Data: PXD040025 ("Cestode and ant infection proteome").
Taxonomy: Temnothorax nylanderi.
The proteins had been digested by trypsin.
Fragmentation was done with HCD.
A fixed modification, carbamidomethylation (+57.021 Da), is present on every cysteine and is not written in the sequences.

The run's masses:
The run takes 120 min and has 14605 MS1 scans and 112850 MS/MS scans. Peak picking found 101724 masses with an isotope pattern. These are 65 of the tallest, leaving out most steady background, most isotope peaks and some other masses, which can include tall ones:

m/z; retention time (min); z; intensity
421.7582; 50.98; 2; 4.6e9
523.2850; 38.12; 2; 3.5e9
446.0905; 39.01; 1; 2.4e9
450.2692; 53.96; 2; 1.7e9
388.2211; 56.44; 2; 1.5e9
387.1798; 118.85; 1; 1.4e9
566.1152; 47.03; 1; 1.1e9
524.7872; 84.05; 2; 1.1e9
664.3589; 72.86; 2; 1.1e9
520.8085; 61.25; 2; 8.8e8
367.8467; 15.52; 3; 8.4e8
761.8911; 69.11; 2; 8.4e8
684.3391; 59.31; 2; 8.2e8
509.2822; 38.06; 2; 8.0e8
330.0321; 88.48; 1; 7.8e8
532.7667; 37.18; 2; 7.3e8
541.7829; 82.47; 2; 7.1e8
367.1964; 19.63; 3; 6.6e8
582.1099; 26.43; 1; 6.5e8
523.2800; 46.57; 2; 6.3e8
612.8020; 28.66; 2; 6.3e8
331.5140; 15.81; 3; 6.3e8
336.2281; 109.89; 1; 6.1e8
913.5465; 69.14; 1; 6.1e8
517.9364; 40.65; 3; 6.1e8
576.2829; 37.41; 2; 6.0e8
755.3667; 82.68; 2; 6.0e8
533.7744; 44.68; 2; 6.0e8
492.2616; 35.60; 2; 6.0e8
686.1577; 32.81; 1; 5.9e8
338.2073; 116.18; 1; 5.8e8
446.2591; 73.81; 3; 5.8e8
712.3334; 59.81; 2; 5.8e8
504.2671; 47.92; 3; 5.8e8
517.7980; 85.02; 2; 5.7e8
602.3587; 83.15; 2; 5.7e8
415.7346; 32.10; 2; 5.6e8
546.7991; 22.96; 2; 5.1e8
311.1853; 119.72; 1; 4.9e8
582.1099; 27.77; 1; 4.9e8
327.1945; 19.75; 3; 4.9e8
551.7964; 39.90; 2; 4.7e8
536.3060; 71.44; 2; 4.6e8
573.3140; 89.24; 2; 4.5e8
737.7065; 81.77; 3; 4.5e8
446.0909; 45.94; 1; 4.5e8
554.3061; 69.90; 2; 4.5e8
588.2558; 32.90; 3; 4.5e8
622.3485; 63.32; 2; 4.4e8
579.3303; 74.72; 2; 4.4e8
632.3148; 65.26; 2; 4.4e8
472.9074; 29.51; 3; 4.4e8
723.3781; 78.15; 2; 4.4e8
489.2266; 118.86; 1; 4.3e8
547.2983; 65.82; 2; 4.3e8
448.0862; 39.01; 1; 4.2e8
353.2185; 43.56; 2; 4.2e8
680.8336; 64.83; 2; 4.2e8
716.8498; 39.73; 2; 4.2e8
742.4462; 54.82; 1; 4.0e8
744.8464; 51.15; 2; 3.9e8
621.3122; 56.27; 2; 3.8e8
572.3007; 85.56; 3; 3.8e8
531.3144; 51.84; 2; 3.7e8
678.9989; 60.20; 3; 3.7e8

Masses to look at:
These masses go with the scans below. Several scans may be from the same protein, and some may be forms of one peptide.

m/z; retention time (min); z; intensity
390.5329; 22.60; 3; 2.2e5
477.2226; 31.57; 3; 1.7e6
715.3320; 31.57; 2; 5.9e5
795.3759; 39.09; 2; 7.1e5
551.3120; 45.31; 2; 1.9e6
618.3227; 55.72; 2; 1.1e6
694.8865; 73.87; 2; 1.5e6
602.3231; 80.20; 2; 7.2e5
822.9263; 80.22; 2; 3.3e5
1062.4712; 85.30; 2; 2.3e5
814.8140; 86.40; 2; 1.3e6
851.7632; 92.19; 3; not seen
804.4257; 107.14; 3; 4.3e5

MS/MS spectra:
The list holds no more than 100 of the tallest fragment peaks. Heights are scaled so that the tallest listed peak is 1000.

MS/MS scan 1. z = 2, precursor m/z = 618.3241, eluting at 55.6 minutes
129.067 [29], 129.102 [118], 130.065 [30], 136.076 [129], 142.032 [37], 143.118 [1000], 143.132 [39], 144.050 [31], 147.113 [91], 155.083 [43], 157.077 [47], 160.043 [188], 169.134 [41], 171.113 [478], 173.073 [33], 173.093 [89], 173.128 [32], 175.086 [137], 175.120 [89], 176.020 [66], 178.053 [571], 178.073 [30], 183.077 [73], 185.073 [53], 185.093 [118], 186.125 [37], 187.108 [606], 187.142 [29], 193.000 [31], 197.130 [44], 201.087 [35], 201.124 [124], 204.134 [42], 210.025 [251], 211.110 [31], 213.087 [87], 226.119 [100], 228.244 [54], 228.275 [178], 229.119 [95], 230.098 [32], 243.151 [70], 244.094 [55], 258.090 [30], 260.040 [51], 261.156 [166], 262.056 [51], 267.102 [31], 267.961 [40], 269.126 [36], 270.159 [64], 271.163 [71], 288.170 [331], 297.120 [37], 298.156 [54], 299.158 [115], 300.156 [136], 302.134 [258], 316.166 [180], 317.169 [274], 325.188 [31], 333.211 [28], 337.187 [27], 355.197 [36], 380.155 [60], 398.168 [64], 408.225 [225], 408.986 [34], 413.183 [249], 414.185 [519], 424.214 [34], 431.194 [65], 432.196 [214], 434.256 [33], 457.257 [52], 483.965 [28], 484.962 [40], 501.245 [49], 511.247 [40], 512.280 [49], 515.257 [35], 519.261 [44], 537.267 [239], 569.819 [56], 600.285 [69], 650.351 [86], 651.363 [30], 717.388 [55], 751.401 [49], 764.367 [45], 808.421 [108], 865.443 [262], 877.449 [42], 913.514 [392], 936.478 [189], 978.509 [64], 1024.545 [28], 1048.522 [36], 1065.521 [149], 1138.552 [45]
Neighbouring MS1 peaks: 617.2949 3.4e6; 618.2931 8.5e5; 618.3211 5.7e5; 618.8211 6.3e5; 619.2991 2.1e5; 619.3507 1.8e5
Explained peaks:
y1	147.113
y2	204.134
y3	261.156
y4	408.225
y5	537.267
y6	650.351
y7	751.401
y8	808.421
y9	865.443
y10	936.478
y11	1065.521
b2	171.113
b3	300.156
y1-H2O	129.102
y2-H2O	186.125
y2-NH3	187.108
y5-H2O	519.261
y6-NH3^2+	317.169
a2	143.118
Candidate peptides:
* AVEAGGTIEFGGK (90%)
Source protein: aldehyde dehydrogenase (NAD(+)) (LOC112458751, A0A6J1Q7T8, Temnothorax curvispinosus)

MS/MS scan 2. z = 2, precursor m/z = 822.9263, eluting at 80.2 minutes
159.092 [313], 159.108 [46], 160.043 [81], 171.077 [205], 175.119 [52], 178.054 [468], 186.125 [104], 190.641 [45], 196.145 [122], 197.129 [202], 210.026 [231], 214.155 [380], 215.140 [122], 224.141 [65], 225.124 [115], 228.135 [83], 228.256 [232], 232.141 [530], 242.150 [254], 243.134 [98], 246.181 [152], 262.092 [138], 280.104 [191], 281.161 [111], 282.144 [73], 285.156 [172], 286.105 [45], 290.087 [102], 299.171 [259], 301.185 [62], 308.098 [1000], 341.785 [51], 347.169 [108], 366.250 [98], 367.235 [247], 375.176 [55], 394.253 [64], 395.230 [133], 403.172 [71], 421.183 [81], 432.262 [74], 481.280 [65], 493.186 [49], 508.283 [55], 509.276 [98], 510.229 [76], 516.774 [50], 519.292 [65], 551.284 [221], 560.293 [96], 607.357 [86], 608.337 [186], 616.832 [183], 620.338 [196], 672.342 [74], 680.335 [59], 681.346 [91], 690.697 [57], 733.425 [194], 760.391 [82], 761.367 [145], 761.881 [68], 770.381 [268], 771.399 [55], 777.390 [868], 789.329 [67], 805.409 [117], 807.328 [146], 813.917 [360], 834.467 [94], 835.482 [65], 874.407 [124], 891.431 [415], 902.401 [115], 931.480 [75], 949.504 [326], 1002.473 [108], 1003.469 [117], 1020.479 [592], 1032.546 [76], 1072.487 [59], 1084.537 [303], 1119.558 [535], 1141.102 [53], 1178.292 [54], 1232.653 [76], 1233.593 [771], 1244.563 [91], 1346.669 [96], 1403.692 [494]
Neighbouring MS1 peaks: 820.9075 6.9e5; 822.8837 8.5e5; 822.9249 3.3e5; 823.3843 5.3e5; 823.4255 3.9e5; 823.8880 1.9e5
Explained peaks:
y1	175.119
y2	232.141
y3	347.169
y4	510.229
y6	680.335
y7	777.390
y8	891.431
y9	1020.479
y10	1119.558
y11	1233.593
y12	1346.669
y13	1403.692
b2	242.150
b3	299.171
y8-NH3	874.407
y9-H2O	1002.473
b2-H2O	224.141
b2-NH3	225.124
b3-H2O	281.161
b3-NH3	282.144
b4-NH3	395.230
b5-H2O	508.283
b5-NH3	509.276
b6-H2O	607.357
b6-NH3	608.337
a2	214.155
precursor-H2O^2+	813.917
internal IN	228.135
internal GIN	285.156
y9-H2O 13C	1003.469
Candidate peptides:
* QLGINVENPGLYDGR (99%)
Source protein: aldehyde dehydrogenase (NAD(+)) (LOC112458751, A0A6J1Q7T8, Temnothorax curvispinosus)

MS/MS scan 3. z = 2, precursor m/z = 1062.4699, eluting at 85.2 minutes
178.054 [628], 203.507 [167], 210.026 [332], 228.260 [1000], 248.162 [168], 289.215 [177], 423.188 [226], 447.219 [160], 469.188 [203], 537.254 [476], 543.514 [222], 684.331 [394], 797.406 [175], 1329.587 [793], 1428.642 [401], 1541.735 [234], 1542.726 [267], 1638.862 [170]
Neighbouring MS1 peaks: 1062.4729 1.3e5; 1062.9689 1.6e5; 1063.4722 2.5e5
Explained peaks:
y2	248.162
y5	537.254
y6	684.331
y7	797.406
y11	1329.587
y12	1428.642
y13	1541.735
b4	423.188
y13 13C	1542.726
Candidate peptides:
* GTYTCIVCDQELFSSDTK (90%)
Source protein: Peptide-methionine (R)-S-oxide reductase (LOC112466773, A0A6J1R9D3, Temnothorax curvispinosus)

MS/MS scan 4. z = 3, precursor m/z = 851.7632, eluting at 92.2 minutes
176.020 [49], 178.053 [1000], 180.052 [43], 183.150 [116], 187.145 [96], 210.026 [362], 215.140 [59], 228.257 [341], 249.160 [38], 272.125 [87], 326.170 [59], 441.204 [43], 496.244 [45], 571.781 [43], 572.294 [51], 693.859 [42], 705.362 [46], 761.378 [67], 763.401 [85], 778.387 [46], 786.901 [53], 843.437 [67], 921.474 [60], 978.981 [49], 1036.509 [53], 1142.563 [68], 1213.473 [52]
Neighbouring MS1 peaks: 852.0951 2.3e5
Explained peaks:
y4	496.244
y7	763.401
y10	1142.563
y10^2+	571.781
y13^2+	705.362
y14^2+	786.901
y15^2+	843.437
y17^2+	921.474
y18^2+	978.981
y19^2+	1036.509
b3	272.125
y14-NH3^2+	778.387
internal DPL	326.170
Candidate peptides:
* VGDPLDDGVLYGPLHNQPAVDAYK (90%)
Source protein: aldehyde dehydrogenase (NAD(+)) (LOC112458751, A0A6J1Q7T8, Temnothorax curvispinosus)

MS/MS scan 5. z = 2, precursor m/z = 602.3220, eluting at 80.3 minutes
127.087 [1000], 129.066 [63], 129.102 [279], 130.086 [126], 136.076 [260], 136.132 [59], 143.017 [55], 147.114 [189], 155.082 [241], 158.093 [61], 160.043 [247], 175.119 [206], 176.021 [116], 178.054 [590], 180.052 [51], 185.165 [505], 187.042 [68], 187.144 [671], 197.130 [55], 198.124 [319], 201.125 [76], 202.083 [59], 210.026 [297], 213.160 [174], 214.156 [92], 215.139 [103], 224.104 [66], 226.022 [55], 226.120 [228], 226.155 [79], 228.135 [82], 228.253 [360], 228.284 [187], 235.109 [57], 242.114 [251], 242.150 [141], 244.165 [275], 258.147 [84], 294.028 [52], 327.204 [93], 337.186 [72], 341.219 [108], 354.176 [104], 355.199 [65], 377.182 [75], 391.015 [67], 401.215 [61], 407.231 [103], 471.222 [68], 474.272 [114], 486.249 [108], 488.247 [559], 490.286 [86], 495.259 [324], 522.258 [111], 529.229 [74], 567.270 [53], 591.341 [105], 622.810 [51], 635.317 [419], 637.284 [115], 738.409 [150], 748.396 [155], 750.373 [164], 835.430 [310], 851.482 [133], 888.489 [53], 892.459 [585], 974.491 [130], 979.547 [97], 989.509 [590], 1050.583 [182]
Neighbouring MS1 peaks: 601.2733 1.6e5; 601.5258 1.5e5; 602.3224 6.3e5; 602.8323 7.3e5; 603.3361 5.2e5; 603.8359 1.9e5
Explained peaks:
y1	175.119
y4	488.247
y5	635.317
y6	748.396
y7	835.430
y8	892.459
y9	989.509
y9^2+	495.259
b2	215.139
y1-NH3	158.093
y4-NH3	471.222
y9-H2O^2+	486.249
b2-H2O	197.130
a2	187.144
internal PGS-H2O	224.104
internal PGS	242.114
internal GSL	258.147
internal LPGS	355.199
Candidate peptides:
* TLPGSLFPSER (99%)
Source protein: aldehyde dehydrogenase (NAD(+)) (LOC112458751, A0A6J1Q7T8, Temnothorax curvispinosus)

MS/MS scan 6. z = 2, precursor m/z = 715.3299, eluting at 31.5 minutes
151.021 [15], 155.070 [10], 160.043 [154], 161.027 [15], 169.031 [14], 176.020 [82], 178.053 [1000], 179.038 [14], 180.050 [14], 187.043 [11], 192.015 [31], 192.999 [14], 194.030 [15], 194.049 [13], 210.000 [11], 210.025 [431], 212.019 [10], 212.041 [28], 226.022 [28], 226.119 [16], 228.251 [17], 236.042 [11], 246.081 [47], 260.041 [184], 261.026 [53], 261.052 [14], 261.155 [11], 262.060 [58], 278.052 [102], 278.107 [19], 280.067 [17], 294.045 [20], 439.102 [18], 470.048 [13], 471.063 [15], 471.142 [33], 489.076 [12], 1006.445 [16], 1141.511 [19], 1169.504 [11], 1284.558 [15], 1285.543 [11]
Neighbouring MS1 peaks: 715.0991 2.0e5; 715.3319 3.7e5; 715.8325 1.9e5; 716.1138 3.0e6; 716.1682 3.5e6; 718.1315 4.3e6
Explained peaks:
y2	261.155
b9	1006.445
b10	1169.504
a10	1141.511
Candidate peptides:
* GTERPFTGCYNK (60%)
Source protein: Peptide-methionine (R)-S-oxide reductase (LOC112466773, A0A6J1R9D3, Temnothorax curvispinosus), if the peptide is right

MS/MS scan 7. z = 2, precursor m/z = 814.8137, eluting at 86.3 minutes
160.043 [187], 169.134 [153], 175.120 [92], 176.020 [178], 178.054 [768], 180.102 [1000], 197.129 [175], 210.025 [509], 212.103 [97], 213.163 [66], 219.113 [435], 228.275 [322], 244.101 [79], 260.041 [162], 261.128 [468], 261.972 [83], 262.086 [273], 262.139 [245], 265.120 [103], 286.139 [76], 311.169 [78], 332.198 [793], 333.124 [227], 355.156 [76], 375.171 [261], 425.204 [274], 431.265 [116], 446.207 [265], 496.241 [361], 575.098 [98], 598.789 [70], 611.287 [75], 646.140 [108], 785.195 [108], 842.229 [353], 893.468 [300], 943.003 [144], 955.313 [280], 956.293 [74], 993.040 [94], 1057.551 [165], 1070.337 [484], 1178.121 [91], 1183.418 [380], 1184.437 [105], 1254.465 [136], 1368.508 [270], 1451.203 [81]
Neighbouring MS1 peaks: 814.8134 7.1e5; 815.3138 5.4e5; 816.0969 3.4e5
Explained peaks: none
Candidate peptides: none found

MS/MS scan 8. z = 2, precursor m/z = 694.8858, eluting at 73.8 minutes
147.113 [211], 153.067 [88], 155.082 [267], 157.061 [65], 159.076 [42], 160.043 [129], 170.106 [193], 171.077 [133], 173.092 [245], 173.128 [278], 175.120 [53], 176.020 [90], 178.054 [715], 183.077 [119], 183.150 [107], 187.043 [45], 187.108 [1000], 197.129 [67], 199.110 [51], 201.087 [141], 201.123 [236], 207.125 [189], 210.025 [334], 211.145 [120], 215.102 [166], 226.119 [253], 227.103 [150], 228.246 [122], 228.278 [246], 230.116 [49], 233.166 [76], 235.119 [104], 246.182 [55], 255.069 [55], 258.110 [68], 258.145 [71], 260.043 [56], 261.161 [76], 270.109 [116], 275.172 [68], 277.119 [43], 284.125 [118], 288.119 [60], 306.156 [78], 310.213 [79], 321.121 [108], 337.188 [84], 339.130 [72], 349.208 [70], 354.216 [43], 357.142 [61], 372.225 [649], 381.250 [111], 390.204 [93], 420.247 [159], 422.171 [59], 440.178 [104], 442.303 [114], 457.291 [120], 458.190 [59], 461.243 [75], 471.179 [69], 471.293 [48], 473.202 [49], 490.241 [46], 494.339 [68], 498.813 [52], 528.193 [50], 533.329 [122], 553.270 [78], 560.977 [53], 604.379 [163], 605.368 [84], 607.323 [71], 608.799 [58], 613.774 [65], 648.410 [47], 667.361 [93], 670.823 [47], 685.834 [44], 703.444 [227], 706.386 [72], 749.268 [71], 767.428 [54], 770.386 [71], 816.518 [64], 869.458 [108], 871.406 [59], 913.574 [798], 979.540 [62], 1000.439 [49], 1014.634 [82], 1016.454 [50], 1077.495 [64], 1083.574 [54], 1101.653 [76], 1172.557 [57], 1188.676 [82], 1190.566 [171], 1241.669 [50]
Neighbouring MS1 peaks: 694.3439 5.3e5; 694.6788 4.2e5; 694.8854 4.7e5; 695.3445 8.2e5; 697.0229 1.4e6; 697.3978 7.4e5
Explained peaks:
y1	147.113
y3	349.208
y4	420.247
y5	533.329
y7	703.444
y8	816.518
y9	913.574
y9^2+	457.291
y11	1101.653
y12	1188.676
b2	201.087
b3	288.119
y10-H2O^2+	498.813
b2-H2O	183.077
b3-H2O	270.109
b4-H2O	357.142
b5-H2O	458.190
a2	173.092
internal PLV	310.213
internal PLVA	381.250
Candidate peptides:
* EASSTPLVAIATTK (99%)
Source protein: aldehyde dehydrogenase (NAD(+)) (LOC112458751, A0A6J1Q7T8, Temnothorax curvispinosus)

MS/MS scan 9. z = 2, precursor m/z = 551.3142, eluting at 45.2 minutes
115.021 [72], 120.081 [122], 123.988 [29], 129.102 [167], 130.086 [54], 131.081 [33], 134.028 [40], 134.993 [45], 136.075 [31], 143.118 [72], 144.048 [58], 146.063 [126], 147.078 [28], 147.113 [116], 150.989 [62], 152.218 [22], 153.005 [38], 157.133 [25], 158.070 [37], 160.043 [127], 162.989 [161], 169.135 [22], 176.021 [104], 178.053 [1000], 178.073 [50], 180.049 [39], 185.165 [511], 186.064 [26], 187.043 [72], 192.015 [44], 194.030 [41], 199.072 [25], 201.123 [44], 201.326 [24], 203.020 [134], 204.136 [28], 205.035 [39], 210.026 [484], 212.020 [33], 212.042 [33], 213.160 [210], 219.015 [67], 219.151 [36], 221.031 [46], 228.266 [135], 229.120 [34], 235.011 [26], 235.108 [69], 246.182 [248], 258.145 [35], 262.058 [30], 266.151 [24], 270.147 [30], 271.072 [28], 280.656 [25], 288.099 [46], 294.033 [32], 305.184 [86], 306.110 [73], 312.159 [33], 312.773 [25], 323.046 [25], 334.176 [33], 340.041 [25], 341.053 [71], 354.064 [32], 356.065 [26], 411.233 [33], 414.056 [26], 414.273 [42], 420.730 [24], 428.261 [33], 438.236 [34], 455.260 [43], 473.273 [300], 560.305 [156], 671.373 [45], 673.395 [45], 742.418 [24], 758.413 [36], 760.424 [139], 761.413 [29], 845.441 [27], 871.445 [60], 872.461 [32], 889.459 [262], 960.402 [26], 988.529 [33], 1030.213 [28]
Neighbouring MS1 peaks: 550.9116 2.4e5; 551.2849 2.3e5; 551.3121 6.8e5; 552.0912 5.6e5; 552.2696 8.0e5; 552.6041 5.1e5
Explained peaks:
y1	147.113
y2	204.136
y3	305.184
y5	473.273
y6	560.305
y6^2+	280.656
y7	673.395
y8	760.424
y9	889.459
y10	988.529
b2	213.160
y1-H2O	129.102
y1-NH3	130.086
y5-H2O	455.260
y8-H2O	742.418
y9-H2O	871.445
a2	185.165
internal PAT	270.147
Candidate peptides:
* LVESISPATGK (99%)
Source protein: aldehyde dehydrogenase (NAD(+)) (LOC112458751, A0A6J1Q7T8, Temnothorax curvispinosus)

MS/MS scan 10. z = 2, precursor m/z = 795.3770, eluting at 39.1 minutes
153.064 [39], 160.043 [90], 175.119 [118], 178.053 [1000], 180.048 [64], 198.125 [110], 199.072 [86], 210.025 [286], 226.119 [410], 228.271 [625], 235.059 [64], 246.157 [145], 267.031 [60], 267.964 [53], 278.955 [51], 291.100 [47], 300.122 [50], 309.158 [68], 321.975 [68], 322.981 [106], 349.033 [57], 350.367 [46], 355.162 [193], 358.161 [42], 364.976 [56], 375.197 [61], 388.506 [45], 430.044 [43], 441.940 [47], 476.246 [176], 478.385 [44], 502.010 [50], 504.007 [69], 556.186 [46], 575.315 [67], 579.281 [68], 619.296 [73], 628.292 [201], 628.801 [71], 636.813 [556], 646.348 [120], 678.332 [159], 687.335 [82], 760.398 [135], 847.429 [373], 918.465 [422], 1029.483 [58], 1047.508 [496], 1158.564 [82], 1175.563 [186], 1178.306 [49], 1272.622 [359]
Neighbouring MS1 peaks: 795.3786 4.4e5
Explained peaks:
y1	175.119
y2	246.157
y3	375.197
y4	476.246
y5	575.315
y6	646.348
y7	760.398
y8	847.429
y9	918.465
y10	1047.508
y11	1175.563
y12	1272.622
y12^2+	636.813
y13^2+	687.335
y10-H2O	1029.483
y11-H2O^2+	579.281
y12-NH3^2+	628.292
y13-H2O^2+	678.332
b2-H2O	199.072
b3-H2O	300.122
internal PQ-CO	198.125
internal PQ	226.119
internal PQE	355.162
Candidate peptides:
* ESTPQEASNAVTEAR (99%)
Source protein: aldehyde dehydrogenase (NAD(+)) (LOC112458751, A0A6J1Q7T8, Temnothorax curvispinosus)

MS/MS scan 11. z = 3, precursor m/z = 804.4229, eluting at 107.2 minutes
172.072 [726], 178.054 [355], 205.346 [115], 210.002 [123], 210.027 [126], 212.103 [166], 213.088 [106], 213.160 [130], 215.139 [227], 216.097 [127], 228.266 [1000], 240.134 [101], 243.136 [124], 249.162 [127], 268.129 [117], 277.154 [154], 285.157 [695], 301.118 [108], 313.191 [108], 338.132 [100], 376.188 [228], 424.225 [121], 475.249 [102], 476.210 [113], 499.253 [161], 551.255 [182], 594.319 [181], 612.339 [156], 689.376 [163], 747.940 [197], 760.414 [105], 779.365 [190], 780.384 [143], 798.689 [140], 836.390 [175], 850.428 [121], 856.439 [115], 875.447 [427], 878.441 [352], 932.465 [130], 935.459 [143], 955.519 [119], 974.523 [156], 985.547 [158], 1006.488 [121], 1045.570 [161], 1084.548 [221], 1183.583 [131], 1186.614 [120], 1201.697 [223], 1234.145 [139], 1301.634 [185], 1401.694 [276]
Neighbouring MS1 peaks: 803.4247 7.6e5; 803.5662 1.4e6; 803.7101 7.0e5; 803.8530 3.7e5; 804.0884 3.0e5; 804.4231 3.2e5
Explained peaks:
y3	376.188
y4	475.249
y6	689.376
y8	875.447
y9	974.523
y11	1186.614
y14	1401.694
b2	172.072
b3	285.157
b3-NH3	268.129
internal GGP	212.103
internal TGG	216.097
internal PGSVAS	499.253
Candidate peptides:
* NGIPGSVASLITGGPDVGETLVNDK as its M+1 isotope (90%)
Source protein: aldehyde dehydrogenase (NAD(+)) (LOC112458751, A0A6J1Q7T8, Temnothorax curvispinosus)

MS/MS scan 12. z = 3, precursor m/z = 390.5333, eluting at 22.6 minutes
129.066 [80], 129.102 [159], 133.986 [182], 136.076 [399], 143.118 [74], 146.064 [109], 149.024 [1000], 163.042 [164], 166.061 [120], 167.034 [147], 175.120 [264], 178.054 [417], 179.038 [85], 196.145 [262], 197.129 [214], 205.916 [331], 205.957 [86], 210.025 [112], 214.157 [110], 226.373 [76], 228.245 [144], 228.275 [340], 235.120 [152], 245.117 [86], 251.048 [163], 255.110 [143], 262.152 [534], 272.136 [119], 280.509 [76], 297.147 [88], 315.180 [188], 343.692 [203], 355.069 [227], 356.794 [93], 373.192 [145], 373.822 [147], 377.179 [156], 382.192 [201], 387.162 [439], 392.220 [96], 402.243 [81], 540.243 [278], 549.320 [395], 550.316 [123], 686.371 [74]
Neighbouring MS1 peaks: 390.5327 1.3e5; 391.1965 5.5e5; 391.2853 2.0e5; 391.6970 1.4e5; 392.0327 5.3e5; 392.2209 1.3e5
Explained peaks:
y1	175.120
y3	402.243
y4	549.320
y5	686.371
y5^2+	343.692
y6^2+	392.220
b2	272.136
b3	387.162
b2-NH3	255.110
Candidate peptides:
* DRDPHFVQR (99%)
Source protein: Heparan-sulfate 6-O-sulfotransferase (LOC112452490, A0A6J1PGV9, Temnothorax curvispinosus)

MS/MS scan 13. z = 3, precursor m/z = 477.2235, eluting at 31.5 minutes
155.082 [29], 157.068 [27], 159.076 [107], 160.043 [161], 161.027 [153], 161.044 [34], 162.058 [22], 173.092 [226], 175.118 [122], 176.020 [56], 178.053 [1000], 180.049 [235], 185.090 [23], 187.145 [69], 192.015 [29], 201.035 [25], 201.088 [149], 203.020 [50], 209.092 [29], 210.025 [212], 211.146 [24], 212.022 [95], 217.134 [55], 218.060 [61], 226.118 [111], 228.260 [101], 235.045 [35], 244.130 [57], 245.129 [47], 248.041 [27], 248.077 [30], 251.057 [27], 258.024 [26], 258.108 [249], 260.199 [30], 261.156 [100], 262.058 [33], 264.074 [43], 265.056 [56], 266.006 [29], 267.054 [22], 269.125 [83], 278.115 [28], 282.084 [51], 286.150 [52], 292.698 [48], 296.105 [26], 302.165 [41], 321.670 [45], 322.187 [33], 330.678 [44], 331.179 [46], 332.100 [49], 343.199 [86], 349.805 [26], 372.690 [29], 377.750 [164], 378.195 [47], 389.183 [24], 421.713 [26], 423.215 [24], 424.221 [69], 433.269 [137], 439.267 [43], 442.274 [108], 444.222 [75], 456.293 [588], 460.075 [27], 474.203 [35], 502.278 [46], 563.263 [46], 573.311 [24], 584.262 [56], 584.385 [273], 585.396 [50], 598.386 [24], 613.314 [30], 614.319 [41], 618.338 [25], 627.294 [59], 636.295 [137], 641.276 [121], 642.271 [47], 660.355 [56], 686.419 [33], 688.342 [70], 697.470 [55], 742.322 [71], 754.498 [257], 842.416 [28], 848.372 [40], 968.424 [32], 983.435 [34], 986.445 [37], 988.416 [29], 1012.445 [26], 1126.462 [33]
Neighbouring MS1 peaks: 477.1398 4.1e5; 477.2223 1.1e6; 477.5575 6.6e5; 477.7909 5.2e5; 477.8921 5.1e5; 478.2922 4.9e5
Explained peaks:
y2	261.156
y3	424.221
y5	641.276
y6	742.322
y8	986.445
y10^2+	636.295
b2	159.076
b4	444.222
b6	688.342
b11^2+	642.271
y2-NH3	244.130
y8-H2O	968.424
y9-NH3^2+	563.263
y10-H2O^2+	627.294
Candidate peptides:
* GTERPFTGCYNK (90%)
Source protein: Peptide-methionine (R)-S-oxide reductase (LOC112466773, A0A6J1R9D3, Temnothorax curvispinosus)

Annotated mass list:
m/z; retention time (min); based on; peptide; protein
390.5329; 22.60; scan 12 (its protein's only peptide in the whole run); DRDPHFVQR; Heparan-sulfate 6-O-sulfotransferase (A0A6J1PGV9) (rests on one peptide)
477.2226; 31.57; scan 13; GTERPFTGCYNK; Peptide-methionine (R)-S-oxide reductase (A0A6J1R9D3)
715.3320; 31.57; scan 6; GTERPFTGCYNK (uncertain); Peptide-methionine (R)-S-oxide reductase (A0A6J1R9D3), if the peptide is right
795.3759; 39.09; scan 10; ESTPQEASNAVTEAR; aldehyde dehydrogenase (NAD(+)) (A0A6J1Q7T8)
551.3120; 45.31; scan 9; LVESISPATGK; aldehyde dehydrogenase (NAD(+)) (A0A6J1Q7T8)
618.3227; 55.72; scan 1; AVEAGGTIEFGGK; aldehyde dehydrogenase (NAD(+)) (A0A6J1Q7T8)
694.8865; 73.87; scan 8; EASSTPLVAIATTK; aldehyde dehydrogenase (NAD(+)) (A0A6J1Q7T8)
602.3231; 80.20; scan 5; TLPGSLFPSER; aldehyde dehydrogenase (NAD(+)) (A0A6J1Q7T8)
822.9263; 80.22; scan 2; QLGINVENPGLYDGR; aldehyde dehydrogenase (NAD(+)) (A0A6J1Q7T8)
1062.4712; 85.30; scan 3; GTYTCIVCDQELFSSDTK; Peptide-methionine (R)-S-oxide reductase (A0A6J1R9D3)
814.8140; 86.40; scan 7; unknown; -
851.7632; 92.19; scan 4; VGDPLDDGVLYGPLHNQPAVDAYK; aldehyde dehydrogenase (NAD(+)) (A0A6J1Q7T8)
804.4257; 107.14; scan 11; NGIPGSVASLITGGPDVGETLVNDK as its M+1 isotope; aldehyde dehydrogenase (NAD(+)) (A0A6J1Q7T8)

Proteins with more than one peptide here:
- Scans 1, 2, 4, 5, 8, 9, 10 and 11: 8 peptides of aldehyde dehydrogenase (NAD(+)) (LOC112458751, A0A6J1Q7T8, Temnothorax curvispinosus). These scans cover residues 34-48, 55-65, 72-86, 153-163, 209-222, 231-255, 351-374 and 380-392 of its 531 residues.
- Scans 3 and 13: 2 peptides of Peptide-methionine (R)-S-oxide reductase (LOC112466773, A0A6J1R9D3, Temnothorax curvispinosus). These scans cover residues 26-37 and 42-59 of its 148 residues. Scan 6 may belong here too.